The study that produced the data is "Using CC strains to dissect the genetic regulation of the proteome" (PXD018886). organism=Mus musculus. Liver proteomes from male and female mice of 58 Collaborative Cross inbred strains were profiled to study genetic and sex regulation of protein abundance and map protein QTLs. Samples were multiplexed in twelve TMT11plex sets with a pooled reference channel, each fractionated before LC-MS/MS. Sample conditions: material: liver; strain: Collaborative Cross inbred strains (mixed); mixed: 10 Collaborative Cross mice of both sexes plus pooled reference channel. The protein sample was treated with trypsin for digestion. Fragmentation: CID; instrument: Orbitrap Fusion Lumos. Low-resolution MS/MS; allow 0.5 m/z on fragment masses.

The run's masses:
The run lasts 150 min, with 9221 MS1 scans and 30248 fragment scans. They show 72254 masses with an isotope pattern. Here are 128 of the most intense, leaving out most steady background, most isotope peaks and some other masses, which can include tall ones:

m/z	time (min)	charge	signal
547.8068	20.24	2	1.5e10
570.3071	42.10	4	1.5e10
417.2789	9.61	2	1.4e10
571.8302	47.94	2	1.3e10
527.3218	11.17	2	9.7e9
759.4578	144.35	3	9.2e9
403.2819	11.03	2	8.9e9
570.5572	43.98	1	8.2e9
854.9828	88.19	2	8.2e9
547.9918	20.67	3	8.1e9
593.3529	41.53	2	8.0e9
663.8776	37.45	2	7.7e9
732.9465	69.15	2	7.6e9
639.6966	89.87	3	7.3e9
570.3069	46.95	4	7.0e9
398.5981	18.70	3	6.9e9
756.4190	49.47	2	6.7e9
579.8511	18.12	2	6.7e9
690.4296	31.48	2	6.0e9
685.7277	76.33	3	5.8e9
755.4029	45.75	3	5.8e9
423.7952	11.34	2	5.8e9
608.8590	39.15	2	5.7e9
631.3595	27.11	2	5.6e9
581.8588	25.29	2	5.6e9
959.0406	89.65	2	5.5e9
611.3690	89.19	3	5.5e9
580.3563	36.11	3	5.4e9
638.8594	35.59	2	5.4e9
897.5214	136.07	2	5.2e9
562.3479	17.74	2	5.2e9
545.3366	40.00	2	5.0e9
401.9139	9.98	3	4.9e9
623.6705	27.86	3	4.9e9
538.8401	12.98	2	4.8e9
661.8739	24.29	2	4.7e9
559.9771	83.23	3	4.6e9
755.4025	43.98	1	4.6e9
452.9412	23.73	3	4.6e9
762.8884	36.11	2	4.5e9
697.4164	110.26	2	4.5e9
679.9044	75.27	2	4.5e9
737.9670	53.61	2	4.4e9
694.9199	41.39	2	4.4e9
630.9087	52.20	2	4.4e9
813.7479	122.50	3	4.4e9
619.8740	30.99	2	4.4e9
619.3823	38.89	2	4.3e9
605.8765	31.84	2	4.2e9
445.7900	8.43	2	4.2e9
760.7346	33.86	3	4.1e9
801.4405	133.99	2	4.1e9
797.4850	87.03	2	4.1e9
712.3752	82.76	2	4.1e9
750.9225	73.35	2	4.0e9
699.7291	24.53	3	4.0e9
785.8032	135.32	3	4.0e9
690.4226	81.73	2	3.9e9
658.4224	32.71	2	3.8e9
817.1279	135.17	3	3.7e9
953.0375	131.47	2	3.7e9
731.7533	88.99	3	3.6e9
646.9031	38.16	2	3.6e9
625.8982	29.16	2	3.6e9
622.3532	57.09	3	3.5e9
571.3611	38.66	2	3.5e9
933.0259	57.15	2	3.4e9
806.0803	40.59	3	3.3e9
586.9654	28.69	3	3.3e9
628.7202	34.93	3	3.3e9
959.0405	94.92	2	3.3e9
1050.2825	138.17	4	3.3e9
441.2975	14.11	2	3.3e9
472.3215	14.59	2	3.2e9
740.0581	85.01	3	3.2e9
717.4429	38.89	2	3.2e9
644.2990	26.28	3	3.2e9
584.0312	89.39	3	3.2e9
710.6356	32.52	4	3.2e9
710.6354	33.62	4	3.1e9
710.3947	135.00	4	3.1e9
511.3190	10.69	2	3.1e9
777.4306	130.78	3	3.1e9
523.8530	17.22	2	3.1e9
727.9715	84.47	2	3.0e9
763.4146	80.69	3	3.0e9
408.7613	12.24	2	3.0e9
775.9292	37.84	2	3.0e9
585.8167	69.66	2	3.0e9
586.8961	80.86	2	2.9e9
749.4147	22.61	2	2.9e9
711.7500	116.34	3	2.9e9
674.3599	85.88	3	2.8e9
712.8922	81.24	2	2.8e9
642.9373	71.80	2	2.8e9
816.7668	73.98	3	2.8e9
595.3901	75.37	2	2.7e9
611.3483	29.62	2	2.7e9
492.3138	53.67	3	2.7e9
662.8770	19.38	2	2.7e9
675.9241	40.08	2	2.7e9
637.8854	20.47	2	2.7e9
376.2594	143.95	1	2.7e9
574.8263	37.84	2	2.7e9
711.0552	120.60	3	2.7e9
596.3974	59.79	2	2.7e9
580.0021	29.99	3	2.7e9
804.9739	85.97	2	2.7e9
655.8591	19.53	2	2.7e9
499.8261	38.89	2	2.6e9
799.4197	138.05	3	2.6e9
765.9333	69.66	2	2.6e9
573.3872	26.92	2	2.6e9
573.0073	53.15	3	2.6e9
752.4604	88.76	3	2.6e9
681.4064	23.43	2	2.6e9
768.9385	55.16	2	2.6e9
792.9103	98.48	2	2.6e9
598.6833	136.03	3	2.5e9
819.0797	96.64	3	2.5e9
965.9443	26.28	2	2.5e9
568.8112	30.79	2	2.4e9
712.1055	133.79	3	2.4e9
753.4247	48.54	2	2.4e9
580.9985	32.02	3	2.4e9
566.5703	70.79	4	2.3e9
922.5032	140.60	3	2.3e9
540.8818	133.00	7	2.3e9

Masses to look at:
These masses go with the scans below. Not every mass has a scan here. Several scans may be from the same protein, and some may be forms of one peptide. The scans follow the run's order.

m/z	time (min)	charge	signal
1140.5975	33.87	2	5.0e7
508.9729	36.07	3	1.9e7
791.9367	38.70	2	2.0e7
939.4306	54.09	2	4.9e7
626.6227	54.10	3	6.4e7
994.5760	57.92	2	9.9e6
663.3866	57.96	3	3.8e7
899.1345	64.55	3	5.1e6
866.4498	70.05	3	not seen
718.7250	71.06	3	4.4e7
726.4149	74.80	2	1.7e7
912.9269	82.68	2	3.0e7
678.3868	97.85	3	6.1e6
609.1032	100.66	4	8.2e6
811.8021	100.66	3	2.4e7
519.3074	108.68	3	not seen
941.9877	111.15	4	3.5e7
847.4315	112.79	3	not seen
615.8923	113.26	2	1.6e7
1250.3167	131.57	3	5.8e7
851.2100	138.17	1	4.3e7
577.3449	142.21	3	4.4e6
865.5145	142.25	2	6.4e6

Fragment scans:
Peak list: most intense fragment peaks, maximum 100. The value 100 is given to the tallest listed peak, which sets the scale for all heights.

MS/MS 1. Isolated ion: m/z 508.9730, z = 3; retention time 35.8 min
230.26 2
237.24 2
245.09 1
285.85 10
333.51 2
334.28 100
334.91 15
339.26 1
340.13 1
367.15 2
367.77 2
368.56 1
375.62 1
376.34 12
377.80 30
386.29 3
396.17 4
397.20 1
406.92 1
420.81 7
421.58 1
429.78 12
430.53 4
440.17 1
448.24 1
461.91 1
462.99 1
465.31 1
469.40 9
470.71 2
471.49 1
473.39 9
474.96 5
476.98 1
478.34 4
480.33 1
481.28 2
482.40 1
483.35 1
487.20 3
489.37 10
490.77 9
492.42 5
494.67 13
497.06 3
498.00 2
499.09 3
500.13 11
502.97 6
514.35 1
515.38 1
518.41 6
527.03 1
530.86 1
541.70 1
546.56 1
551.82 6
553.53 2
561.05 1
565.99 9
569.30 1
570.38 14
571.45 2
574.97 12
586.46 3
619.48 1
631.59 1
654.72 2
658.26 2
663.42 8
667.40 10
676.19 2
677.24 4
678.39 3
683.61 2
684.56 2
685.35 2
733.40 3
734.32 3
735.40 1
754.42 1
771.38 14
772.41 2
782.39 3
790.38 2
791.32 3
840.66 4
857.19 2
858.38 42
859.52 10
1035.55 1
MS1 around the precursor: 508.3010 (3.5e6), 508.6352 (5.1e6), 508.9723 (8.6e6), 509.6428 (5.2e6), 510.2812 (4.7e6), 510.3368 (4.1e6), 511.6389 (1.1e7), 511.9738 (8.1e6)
Candidate: [+229.1629]-EELGISPPPK[+229.1629] 0.99
Source protein: Ubiquinone biosynthesis protein COQ4 homolog, mitochondrial (Coq4, Q8BGB8)
Annotated peaks:
334.28  y4(2+)
858.38  b6
377.80  y5(2+)
771.38  b5
570.38  y3
376.34  y1
429.78  b6(2+)
667.40  y4
285.85  y3(2+)
859.52  b6 isotope
473.39  y2
469.40  b7-18(2+)
420.81  b6-18(2+)
478.34  b7(2+)
386.29  b5(2+)
658.26  b4
772.41  b5 isotope
571.45  y3 isotope

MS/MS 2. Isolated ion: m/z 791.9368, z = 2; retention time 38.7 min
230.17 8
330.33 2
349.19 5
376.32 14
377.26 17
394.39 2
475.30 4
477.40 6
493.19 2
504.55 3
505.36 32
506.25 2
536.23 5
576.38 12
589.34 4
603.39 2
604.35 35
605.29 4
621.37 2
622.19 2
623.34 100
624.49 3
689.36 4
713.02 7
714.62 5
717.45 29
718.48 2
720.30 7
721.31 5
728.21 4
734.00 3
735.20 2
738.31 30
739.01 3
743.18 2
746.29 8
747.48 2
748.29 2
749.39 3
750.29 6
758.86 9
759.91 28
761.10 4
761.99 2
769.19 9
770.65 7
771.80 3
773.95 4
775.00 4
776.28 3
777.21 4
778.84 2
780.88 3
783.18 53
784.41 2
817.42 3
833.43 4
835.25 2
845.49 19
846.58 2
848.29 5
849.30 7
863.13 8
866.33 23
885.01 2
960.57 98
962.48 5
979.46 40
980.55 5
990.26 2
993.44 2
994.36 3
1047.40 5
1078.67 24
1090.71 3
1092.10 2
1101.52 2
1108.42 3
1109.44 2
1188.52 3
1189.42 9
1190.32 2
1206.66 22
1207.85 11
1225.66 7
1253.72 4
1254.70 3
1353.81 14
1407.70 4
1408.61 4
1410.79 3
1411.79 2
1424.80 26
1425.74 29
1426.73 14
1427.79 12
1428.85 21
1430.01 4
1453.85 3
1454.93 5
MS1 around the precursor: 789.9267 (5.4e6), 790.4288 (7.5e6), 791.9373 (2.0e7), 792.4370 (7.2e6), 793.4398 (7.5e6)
Candidate: [+229.1629]-FQVLQDSC[+57.0215]K[+229.1629] 0.99
Source protein: Activating signal cointegrator 1 complex subunit 3 (Ascc3, E9PZJ8)
Annotated peaks:
623.34  y3
960.57  b6
783.18  precursor-18(2+)
979.46  y6
604.35  b3
505.36  b2
738.31  y4
717.45  b4
1078.67  y7
866.33  y5
1206.66  y8
845.49  b5
377.26  b1
376.32  y1
576.38  a3
1207.85  y8 isotope
720.30  y4-18
477.40  a2
536.23  y2
980.55  y6 isotope
962.48  y6-17
349.19  a1
624.49  y3 isotope
506.25  b2 isotope
718.48  b4 isotope
846.58  b5 isotope

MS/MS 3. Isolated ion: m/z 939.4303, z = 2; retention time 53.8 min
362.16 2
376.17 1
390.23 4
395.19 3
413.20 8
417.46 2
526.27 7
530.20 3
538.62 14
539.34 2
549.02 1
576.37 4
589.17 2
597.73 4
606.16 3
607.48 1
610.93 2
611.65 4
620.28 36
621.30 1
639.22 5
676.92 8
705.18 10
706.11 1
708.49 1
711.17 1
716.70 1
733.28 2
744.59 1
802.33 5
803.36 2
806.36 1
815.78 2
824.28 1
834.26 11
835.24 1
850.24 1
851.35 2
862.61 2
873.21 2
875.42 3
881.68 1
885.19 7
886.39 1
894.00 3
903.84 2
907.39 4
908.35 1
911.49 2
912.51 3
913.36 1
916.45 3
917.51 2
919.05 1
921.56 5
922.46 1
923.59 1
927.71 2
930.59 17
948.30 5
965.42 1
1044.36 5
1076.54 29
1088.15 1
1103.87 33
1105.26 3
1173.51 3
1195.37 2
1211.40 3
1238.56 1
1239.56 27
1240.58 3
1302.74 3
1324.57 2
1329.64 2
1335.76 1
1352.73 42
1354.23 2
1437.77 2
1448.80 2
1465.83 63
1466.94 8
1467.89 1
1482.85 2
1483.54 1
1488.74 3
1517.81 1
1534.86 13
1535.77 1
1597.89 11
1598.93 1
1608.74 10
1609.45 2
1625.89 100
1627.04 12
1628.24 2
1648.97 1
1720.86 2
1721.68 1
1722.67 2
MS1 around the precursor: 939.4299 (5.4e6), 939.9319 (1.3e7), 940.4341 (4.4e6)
Candidate: [+229.1629]-C[+57.0215]WEENQYLLC[+57.0215]PH 0.99
Source protein: Threonine synthase-like 2 (Thnsl2, Q80W22)
Annotated peaks:
1625.89  b10
1465.83  b9
1352.73  b8
1076.54  b6
1239.56  b7
1627.04  b10 isotope
1597.89  a10
834.26  b4
1608.74  b10-17
705.18  b3
413.20  y3
1466.94  b9 isotope
526.27  y4
802.33  y6
639.22  y5
948.30  b5
1044.36  y8
390.23  b1
576.37  b2
1488.74  y11
1173.51  y9
1240.58  b7 isotope
395.19  y3-18
1302.74  y10
912.51  y7-18
803.36  y6 isotope
913.36  y7-18 isotope
835.24  b4 isotope
706.11  b3 isotope

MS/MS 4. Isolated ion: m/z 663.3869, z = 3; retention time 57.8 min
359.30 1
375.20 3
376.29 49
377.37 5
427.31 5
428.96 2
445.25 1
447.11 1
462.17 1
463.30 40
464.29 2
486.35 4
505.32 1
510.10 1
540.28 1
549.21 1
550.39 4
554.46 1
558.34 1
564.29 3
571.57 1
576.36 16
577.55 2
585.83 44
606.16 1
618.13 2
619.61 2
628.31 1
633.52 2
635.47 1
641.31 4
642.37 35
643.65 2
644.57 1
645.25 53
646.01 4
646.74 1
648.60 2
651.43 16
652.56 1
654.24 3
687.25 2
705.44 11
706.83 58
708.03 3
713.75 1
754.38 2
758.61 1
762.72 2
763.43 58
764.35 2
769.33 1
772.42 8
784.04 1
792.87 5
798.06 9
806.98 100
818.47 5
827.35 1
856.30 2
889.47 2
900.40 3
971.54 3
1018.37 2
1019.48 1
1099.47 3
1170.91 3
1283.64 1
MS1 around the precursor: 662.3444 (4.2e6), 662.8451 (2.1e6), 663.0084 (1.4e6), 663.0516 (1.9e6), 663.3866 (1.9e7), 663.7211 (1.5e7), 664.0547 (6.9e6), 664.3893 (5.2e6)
Candidate: [+229.1629]-EVQSVQAQALELSK[+229.1629] 0.99
Source protein: Protein PML (Pml, Q60953)
Annotated peaks:
806.98  b13(2+)
763.43  b12(2+)
706.83  b11(2+)
376.29  y1
585.83  b9(2+)
463.30  y2
642.37  b10(2+)
576.36  y3
705.44  y4
798.06  b13-18(2+)
772.42  b5
818.47  y5
377.37  y1 isotope
550.39  b8(2+)
486.35  b7(2+)
1099.47  b8
900.40  b6
971.54  b7
464.29  y2 isotope
577.55  y3 isotope

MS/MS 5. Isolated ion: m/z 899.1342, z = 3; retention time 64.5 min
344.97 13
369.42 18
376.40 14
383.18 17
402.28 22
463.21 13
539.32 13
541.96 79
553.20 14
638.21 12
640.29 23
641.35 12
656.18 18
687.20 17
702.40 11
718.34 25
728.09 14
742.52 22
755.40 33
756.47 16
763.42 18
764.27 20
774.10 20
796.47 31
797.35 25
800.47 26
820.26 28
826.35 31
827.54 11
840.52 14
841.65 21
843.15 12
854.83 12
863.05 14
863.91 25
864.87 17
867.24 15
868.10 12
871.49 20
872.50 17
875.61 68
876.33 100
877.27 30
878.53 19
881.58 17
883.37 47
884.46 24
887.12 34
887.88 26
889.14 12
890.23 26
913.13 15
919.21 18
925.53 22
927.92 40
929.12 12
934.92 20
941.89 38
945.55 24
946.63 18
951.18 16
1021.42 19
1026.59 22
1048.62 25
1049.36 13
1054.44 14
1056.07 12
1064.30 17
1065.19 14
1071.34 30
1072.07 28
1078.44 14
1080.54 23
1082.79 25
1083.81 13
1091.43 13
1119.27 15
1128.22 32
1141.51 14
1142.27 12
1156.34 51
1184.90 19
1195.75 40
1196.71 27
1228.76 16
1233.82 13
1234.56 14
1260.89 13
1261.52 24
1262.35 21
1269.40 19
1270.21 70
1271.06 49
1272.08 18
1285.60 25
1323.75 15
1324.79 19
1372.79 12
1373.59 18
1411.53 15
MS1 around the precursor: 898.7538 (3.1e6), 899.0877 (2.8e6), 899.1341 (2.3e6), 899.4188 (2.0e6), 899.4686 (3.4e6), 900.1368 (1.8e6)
Candidate: [+229.1629]-DLPTVQQALQSGSSEEGVSAVAHR 0.99
Source protein: V-type proton ATPase subunit a (Tcirg1, Q91W06)
Annotated peaks:
541.96  b8(2+)
883.37  b6
1195.75  b9
755.40  b5
796.47  y8
1071.34  y21(2+)
1072.07  b19(2+)
1196.71  b9 isotope
1285.60  y13
884.46  b6 isotope
640.29  y6
925.53  y9
383.18  y3
756.47  b5 isotope
1323.75  b10
1054.44  y10
1141.51  y11
553.20  y5
641.35  y6 isotope
843.15  y17(2+)
1372.79  y14

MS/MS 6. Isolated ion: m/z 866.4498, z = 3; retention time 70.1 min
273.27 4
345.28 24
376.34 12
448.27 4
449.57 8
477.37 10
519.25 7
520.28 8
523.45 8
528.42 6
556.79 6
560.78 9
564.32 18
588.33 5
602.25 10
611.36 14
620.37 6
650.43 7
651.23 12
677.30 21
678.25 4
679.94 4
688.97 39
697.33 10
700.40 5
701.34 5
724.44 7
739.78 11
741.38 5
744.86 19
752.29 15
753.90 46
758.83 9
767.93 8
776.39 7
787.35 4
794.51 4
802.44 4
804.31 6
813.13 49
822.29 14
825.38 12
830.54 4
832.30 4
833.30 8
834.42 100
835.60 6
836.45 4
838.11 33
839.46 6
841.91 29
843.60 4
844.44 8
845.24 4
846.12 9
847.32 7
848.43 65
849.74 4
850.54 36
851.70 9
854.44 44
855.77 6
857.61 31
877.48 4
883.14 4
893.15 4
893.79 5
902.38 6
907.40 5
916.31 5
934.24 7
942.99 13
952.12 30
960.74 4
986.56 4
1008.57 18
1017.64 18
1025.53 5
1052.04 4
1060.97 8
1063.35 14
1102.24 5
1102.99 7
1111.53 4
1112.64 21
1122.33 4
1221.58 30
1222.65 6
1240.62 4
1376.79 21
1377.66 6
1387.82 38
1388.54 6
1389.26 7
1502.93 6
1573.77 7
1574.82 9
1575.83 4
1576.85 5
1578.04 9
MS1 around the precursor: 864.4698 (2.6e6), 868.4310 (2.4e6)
Candidate: unknown

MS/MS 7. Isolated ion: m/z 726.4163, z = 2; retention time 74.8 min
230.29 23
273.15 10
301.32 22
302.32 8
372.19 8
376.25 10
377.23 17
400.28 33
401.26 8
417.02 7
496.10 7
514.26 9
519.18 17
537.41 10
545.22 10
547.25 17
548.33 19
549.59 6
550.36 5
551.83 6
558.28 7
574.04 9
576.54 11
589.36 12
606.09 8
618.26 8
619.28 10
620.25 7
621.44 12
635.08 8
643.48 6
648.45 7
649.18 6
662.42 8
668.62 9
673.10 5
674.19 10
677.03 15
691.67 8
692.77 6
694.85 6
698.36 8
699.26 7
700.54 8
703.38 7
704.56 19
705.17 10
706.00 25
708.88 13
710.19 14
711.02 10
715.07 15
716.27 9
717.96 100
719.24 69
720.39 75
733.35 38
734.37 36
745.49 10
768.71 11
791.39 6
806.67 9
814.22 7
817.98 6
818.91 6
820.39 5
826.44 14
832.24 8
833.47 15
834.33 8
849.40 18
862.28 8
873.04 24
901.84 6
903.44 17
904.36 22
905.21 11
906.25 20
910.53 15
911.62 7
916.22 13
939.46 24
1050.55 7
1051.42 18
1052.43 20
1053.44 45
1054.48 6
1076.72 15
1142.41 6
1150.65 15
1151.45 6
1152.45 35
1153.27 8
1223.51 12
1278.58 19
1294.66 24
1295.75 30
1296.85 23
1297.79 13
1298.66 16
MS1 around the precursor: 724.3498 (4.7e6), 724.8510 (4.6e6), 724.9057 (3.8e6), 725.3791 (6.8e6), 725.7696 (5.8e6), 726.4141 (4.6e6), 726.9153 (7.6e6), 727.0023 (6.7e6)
Candidate: [+229.1629]-AVFADVAFVQR 0.98
Source protein: Threonine synthase-like 2 (Thnsl2, Q80W22)
Annotated peaks:
719.24  y6
733.35  b5
400.28  b2
301.32  b1
1052.43  y9
903.44  b7
519.18  a3
547.25  b3
576.54  y10(2+)
273.15  a1
618.26  b4
401.26  b2 isotope
832.24  b6
372.19  a2
1050.55  b8

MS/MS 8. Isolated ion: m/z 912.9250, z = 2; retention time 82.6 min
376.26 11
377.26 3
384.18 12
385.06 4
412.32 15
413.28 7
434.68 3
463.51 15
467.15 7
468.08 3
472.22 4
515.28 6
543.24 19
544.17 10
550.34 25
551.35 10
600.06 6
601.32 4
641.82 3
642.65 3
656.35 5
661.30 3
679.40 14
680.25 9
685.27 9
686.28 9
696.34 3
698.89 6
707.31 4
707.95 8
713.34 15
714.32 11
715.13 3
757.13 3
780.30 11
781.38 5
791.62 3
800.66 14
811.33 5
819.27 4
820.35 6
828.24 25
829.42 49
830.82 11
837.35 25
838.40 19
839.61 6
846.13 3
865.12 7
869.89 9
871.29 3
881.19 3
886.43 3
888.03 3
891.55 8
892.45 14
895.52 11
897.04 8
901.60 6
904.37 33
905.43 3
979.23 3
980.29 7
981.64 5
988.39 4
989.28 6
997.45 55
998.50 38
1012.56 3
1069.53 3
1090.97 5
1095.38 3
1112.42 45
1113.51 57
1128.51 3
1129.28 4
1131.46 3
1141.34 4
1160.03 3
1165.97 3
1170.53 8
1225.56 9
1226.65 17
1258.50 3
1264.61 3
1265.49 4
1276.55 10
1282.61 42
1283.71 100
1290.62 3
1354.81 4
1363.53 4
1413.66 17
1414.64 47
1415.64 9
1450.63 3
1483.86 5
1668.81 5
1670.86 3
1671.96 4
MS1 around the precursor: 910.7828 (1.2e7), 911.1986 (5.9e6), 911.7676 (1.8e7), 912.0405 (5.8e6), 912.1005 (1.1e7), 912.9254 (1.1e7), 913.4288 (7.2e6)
Candidate: no reliable match

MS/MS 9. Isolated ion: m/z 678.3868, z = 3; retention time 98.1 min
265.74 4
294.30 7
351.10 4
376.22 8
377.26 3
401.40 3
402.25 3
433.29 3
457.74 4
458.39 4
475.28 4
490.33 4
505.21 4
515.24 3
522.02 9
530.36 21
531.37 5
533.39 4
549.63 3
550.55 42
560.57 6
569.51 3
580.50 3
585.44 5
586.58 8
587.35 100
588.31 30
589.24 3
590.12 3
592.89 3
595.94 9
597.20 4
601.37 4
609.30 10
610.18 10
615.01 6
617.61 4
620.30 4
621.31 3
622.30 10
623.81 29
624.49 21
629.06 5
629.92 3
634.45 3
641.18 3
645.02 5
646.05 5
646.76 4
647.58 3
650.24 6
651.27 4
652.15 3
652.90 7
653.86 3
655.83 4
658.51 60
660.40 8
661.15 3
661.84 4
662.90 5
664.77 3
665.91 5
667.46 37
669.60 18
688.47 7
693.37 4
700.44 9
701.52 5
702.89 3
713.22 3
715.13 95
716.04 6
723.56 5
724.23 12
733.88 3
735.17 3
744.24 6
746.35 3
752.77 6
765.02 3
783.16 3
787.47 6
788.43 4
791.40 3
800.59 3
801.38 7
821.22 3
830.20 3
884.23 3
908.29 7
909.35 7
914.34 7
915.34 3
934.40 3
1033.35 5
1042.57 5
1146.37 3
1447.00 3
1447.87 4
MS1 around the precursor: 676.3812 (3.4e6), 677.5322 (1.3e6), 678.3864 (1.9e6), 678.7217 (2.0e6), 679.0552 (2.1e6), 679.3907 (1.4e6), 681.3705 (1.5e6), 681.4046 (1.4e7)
Candidate: [+229.1629]-SQENILQGFSLPNK[+229.1629] 0.99
Source protein: Leucine zipper protein 1 (Luzp1, Q8R4U7)
Annotated peaks:
587.35  y3
715.13  b11-18(2+)
658.51  b10-18(2+)
550.55  b8(2+)
667.46  b10(2+)
588.31  y3 isotope
623.81  b9(2+)
724.23  b11(2+)
522.02  b7(2+)
700.44  y4
376.22  y1
660.40  a4
801.38  b5
787.47  y5
1042.57  b7
701.52  y4 isotope
490.33  y2
788.43  y5 isotope

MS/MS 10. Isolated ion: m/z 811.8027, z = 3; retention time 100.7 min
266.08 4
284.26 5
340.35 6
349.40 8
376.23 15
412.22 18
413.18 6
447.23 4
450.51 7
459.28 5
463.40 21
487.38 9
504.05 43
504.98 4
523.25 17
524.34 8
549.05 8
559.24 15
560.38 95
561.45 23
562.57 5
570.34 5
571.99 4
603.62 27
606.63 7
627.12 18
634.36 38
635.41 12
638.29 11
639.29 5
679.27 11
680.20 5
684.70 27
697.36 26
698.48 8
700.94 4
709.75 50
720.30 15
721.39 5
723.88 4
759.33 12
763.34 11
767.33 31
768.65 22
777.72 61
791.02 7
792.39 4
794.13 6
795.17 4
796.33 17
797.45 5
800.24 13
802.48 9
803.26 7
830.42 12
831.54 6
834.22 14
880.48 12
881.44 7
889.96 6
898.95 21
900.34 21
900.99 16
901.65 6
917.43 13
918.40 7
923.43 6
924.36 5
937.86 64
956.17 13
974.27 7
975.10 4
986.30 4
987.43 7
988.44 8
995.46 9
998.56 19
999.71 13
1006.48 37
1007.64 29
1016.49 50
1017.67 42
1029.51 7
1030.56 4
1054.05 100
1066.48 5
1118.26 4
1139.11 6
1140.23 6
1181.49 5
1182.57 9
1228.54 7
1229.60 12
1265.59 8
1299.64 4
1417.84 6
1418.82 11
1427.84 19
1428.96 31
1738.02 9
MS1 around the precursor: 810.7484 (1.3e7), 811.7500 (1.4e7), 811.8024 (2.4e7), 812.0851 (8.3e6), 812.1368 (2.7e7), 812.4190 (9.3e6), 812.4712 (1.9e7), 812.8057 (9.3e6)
Candidate: [+229.1629]-GSIFPVSVPDAQPIVHPSK[+229.1629] 0.99
Source protein: Inositol 1,4,5-trisphosphate-gated calcium channel ITPR2 (Itpr2, Q9Z329)
Annotated peaks:
560.38  y3
937.86  b16(2+)
1016.49  b8
709.75  y11(2+)
504.05  y7(2+)
634.36  b4
1006.48  y7
1007.64  y7 isotope
603.62  y9(2+)
697.36  y4
561.45  y3 isotope
463.40  y2
900.34  y15(2+)
1427.84  b12
998.56  b8-18
796.33  y5
376.23  y1
999.71  b8-18 isotope
917.43  b7
759.33  y12(2+)
830.42  b6
635.41  b4 isotope
763.34  b13(2+)
679.27  y4-18
802.48  y13(2+) or a6
487.38  b3
698.48  y4 isotope
349.40  y4(2+)
918.40  b7 isotope
1228.54  b10
974.27  y16(2+)
1029.51  b18(2+)
1417.84  y11
831.54  b6 isotope
797.45  y5 isotope
680.20  y4-18 isotope
986.30  b17(2+)
1299.64  b11

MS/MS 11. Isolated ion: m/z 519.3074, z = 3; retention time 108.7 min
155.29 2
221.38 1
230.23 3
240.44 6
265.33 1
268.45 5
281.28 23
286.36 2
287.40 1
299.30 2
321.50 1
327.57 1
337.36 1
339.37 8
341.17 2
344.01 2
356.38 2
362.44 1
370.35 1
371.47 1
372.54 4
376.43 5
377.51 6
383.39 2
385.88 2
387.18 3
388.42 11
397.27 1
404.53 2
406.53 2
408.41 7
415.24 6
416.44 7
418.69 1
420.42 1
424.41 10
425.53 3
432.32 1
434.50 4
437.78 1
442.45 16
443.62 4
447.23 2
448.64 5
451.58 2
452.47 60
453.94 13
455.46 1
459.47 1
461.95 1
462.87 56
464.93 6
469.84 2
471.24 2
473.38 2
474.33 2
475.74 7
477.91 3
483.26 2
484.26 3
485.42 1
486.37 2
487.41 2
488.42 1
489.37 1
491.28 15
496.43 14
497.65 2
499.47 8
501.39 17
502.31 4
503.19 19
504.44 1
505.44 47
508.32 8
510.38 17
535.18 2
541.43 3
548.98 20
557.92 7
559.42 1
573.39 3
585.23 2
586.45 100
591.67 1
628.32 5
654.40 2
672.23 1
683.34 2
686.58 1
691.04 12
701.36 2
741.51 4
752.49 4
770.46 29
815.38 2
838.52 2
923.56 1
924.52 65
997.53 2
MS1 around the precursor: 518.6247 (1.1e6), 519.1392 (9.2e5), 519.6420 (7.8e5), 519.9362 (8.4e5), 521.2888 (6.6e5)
Candidate: [+229.1629]-VPM[+15.9949]LELSVPGIR 0.90
Source protein: Sulfotransferase 1B1 (Sult1b1, Q9QWG7)
Annotated peaks:
548.98  b8-18(2+)
442.45  y4
424.41  y4-18
508.32  b7(2+)
464.93  b6(2+)
628.32  y6
741.51  y7
443.62  y4 isotope
425.53  y4-18 isotope
541.43  y5
573.39  b3
815.38  b5

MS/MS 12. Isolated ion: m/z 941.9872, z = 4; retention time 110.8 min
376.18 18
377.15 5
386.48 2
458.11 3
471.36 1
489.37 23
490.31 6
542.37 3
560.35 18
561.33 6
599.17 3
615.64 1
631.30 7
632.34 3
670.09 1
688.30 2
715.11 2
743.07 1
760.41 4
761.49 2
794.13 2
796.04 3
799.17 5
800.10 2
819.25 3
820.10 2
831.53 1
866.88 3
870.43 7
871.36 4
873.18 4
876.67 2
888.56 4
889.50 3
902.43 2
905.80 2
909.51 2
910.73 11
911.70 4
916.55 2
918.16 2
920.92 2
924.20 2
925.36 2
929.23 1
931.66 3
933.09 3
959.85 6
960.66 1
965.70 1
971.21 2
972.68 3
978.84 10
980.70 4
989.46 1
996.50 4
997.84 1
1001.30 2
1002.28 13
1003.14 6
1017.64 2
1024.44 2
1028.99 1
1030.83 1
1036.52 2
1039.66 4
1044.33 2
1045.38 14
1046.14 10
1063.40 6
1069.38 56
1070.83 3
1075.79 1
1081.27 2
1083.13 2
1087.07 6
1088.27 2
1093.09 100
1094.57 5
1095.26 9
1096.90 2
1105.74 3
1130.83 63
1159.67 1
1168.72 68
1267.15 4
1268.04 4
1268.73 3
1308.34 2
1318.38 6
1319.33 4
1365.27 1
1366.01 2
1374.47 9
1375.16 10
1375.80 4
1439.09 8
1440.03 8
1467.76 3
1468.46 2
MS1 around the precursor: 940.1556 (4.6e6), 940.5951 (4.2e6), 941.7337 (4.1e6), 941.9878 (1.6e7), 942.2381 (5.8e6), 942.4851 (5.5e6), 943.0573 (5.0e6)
Candidate: [+229.1629]-QAEAFLNNQEYVLAHTEM[+15.9949]PTTLEGAEAAIK[+229.1629] picked at isotope +1 0.40 / [+229.1629]-QAEAFLNN[+0.9840]QEYVLAHTEM[+15.9949]PTTLEGAEAAIK[+229.1629] 0.25 / [+229.1629]-QAEAFLN[+0.9840]NQEYVLAHTEM[+15.9949]PTTLEGAEAAIK[+229.1629] 0.10 / [+229.1629]-QAEAFLNNQ[+0.9840]EYVLAHTEM[+15.9949]PTTLEGAEAAIK[+229.1629] 0.10
Source protein: Spectrin beta chain, non-erythrocytic 1 (Sptbn1, Q62261)
Annotated peaks for the leading candidate:
1130.83  y9
1069.38  y27(3+)
489.37  y2
376.18  y1
560.35  y3
1374.47  b22(2+) or b10
1439.09  b23(2+)
631.30  y4
870.43  y7-18
561.33  y3 isotope
490.31  y2 isotope
377.15  y1 isotope
1094.57  b17(2+)
888.56  y7
1267.15  b20(2+)
760.41  y5
871.36  y7-18 isotope
972.68  y16(2+)
632.34  y4 isotope
542.37  y3-18
1017.64  y8
761.49  y5 isotope

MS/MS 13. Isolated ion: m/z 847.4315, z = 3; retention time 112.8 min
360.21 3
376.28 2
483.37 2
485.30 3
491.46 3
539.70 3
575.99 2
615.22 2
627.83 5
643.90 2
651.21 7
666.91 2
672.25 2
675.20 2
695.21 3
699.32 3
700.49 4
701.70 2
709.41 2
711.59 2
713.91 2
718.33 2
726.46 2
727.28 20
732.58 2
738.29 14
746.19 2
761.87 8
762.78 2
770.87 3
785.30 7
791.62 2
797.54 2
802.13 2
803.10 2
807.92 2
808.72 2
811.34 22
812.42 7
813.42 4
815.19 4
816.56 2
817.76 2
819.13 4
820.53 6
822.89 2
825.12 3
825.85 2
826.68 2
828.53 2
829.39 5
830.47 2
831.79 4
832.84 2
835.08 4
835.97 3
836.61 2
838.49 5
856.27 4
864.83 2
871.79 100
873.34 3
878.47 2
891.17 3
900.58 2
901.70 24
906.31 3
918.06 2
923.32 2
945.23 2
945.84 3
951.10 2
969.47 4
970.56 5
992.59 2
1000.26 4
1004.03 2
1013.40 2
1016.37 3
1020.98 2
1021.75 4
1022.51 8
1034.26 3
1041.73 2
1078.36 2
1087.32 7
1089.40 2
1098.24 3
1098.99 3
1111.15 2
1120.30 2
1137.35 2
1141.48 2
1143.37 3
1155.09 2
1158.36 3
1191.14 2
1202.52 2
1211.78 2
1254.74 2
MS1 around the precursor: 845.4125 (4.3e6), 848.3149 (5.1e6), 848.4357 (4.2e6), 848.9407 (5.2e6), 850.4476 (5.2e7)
Candidate: [+229.1629]-GTQVGIALGDLQASVYSC[+57.0215]MGQR 0.99
Source protein: Sedoheptulokinase (Shpk, Q9D5J6)
Annotated peaks:
901.70  b16(2+)
811.34  b15-18(2+)
727.28  b13(2+)
738.29  y6
761.87  b14-18(2+)
1087.32  y9
785.30  b6
651.21  y5
969.47  b8
856.27  b7
1000.26  y8
1158.36  y10
1141.48  b10

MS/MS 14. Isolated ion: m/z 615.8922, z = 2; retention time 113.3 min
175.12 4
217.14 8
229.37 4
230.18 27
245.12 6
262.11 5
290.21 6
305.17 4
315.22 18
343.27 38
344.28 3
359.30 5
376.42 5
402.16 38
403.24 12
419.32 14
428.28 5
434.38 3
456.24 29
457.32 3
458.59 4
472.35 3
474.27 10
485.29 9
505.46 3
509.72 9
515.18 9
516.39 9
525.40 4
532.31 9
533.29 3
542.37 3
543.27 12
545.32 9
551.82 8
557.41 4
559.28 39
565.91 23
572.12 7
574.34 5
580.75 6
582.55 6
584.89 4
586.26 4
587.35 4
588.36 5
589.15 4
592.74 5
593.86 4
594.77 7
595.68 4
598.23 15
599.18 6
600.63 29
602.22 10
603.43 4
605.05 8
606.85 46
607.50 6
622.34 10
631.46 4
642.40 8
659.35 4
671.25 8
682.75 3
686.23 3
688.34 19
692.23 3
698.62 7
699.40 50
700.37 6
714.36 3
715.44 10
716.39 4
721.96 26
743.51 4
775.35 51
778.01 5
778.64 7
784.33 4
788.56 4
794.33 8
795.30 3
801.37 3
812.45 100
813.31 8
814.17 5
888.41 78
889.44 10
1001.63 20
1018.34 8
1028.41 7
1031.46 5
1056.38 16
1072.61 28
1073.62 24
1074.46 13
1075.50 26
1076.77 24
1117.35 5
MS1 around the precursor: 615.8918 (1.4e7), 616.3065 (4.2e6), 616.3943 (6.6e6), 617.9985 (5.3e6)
Candidate: [+229.1629]-LLSGVLPFR 0.99
Source protein: Nesprin-1 (Syne1, Q6ZWR6)
Annotated peaks:
812.45  b6
888.41  y8
775.35  y7
699.40  b5
606.85  precursor-18(2+)
343.27  b1
402.16  y3-17
456.24  b2
688.34  y6
315.22  a1
419.32  y3
403.24  y3-17 isotope
543.27  b3
889.44  y8 isotope
515.18  y4-17 or a3
532.31  y4
813.31  b6 isotope
700.37  b5 isotope
428.28  a2
305.17  y2-17
175.12  y1
457.32  b2 isotope
533.29  y4 isotope

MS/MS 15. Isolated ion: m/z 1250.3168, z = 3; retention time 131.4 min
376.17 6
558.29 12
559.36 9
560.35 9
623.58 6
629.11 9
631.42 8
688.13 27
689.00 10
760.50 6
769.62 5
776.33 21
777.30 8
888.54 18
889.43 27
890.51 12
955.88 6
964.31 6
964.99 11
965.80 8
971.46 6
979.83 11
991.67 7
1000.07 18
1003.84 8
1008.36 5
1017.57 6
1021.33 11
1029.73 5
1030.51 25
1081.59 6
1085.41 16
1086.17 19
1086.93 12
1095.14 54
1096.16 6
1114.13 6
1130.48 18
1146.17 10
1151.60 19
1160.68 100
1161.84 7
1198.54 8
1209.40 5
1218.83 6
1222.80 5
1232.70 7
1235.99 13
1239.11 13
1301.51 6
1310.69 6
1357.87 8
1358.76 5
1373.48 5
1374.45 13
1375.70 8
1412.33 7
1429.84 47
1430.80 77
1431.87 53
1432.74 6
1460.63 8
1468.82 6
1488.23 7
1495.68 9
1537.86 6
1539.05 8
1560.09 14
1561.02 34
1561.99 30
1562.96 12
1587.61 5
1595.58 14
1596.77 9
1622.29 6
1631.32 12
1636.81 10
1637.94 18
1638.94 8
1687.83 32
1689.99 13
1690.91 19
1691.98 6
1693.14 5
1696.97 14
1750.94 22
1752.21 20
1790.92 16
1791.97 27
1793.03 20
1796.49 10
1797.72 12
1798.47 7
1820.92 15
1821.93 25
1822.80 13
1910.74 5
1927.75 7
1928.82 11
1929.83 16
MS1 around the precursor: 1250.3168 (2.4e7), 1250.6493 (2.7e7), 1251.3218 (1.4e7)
Candidate: [+229.1629]-QAEAFLNN[+0.9840]QEYVLAHTEMPTTLEGAEAAIK[+229.1629] 0.35 / [+229.1629]-QAEAFLNNQ[+0.9840]EYVLAHTEMPTTLEGAEAAIK[+229.1629] 0.25 / [+229.1629]-QAEAFLN[+0.9840]NQEYVLAHTEMPTTLEGAEAAIK[+229.1629] 0.15 / [+229.1629]-QAEAFLNNQEYVLAHTEMPTTLEGAEAAIK[+229.1629] picked at isotope +1 0.10
Source protein: Spectrin beta chain, non-erythrocytic 1 (Sptbn1, Q62261), if the peptide is right
Annotated peaks for the leading candidate:
1160.68  b18(2+)
1430.80  y24(2+)
1095.14  b17(2+)
1429.84  y12
1561.02  y26(2+) or y13
1687.83  b29(2+)
889.43  b6
1030.51  b16(2+)
1821.93  b14
1750.94  b13
776.33  b5
1086.17  b17-18(2+)
1151.60  b18-18(2+)
1000.07  y17(2+)
888.54  y7
1637.94  b12
1130.48  y9
1790.92  y15
1595.58  b27(2+)
1560.09  b26(2+)
1689.99  y14
1822.80  b14 isotope
890.51  b6 isotope
558.29  b3
964.99  y16(2+)
979.83  b15(2+)
560.35  y3
1495.68  b25(2+)
777.30  b5 isotope
1375.70  b10
631.42  y4
1638.94  b12 isotope
376.17  y1
1017.57  y8
760.50  y5
1209.40  b19(2+)

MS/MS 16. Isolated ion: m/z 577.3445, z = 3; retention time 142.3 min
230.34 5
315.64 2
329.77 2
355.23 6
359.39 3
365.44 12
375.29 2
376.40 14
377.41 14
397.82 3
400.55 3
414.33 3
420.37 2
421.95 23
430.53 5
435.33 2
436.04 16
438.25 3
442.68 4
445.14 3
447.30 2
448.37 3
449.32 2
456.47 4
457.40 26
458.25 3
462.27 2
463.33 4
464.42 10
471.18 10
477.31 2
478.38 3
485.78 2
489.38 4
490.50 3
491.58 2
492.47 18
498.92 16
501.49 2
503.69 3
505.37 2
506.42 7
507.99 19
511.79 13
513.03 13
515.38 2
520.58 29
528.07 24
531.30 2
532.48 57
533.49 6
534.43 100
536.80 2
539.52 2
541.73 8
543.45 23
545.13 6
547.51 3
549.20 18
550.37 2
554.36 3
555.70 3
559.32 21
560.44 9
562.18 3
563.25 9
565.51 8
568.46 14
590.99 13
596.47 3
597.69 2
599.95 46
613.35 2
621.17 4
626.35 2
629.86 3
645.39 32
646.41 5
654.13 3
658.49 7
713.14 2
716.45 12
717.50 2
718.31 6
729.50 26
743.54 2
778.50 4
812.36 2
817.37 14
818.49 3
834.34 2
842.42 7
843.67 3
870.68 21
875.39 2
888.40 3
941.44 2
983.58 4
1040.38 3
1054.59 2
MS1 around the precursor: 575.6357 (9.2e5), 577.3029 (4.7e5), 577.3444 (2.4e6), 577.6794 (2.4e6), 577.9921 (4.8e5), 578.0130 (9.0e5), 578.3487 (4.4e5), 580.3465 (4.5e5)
Candidate: [+229.1629]-SPPFALATALPFLR 0.99
Source protein: UBX domain-containing protein 2A (Ubxn2a, Q99KJ0)
Annotated peaks:
534.43  b9-18(2+)
532.48  y4
599.95  b10(2+)
645.39  y5
457.40  b7(2+)
729.50  b5
528.07  y10-18(2+)
543.45  b9(2+)
421.95  b6(2+)
507.99  b8(2+)
492.47  y9-18(2+)
436.04  y8-18(2+)
498.92  b8-18(2+)
817.37  y7
590.99  b10-18(2+)
365.44  b5(2+)
716.45  y6
842.42  b6
658.49  b4
533.49  y4 isotope
646.41  y5 isotope
818.49  y7 isotope
414.33  b2
501.49  y9(2+)
435.33  y3
717.50  y6 isotope

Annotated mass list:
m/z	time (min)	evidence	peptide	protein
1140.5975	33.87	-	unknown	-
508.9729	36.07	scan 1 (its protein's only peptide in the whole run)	[+229.1629]-EELGISPPPK[+229.1629]	Coq4 (rests on one peptide)
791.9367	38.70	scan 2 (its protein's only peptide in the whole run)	[+229.1629]-FQVLQDSC[+57.0215]K[+229.1629]	Ascc3 (rests on one peptide)
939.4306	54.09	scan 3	[+229.1629]-C[+57.0215]WEENQYLLC[+57.0215]PH	Thnsl2
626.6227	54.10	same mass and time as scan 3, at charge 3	[+229.1629]-C[+57.0215]WEENQYLLC[+57.0215]PH	Thnsl2
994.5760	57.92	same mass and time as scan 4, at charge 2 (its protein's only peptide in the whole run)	[+229.1629]-EVQSVQAQALELSK[+229.1629]	Pml (rests on one peptide)
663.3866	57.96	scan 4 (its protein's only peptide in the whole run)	[+229.1629]-EVQSVQAQALELSK[+229.1629]	Pml (rests on one peptide)
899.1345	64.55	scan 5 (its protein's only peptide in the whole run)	[+229.1629]-DLPTVQQALQSGSSEEGVSAVAHR	Tcirg1 (rests on one peptide)
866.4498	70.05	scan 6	unknown	-
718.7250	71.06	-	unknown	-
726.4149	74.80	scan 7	[+229.1629]-AVFADVAFVQR	Thnsl2
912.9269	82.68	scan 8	unknown	-
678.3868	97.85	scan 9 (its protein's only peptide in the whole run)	[+229.1629]-SQENILQGFSLPNK[+229.1629]	Luzp1 (rests on one peptide)
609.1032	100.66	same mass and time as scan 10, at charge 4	[+229.1629]-GSIFPVSVPDAQPIVHPSK[+229.1629]	Itpr2
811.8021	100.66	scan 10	[+229.1629]-GSIFPVSVPDAQPIVHPSK[+229.1629]	Itpr2
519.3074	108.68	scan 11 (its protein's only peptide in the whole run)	[+229.1629]-VPM[+15.9949]LELSVPGIR	Sult1b1 (rests on one peptide)
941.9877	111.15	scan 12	[+229.1629]-QAEAFLNNQEYVLAHTEM[+15.9949]PTTLEGAEAAIK[+229.1629] picked at isotope +1 (modification uncertain)	Sptbn1
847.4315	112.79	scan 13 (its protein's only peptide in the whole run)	[+229.1629]-GTQVGIALGDLQASVYSC[+57.0215]MGQR	Shpk (rests on one peptide)
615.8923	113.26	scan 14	[+229.1629]-LLSGVLPFR	Syne1
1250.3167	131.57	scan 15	[+229.1629]-QAEAFLNN[+0.9840]QEYVLAHTEMPTTLEGAEAAIK[+229.1629] (only a guess)	Sptbn1, if the peptide is right
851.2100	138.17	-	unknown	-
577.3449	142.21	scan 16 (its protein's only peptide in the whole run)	[+229.1629]-SPPFALATALPFLR	Ubxn2a (rests on one peptide)
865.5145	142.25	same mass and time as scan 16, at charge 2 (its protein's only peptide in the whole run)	[+229.1629]-SPPFALATALPFLR	Ubxn2a (rests on one peptide)

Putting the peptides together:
- Scans 3 and 7: 2 peptides of Threonine synthase-like 2 (Thnsl2, Q80W22). These scans cover residues 204-214 and 381-392 of its 483 residues.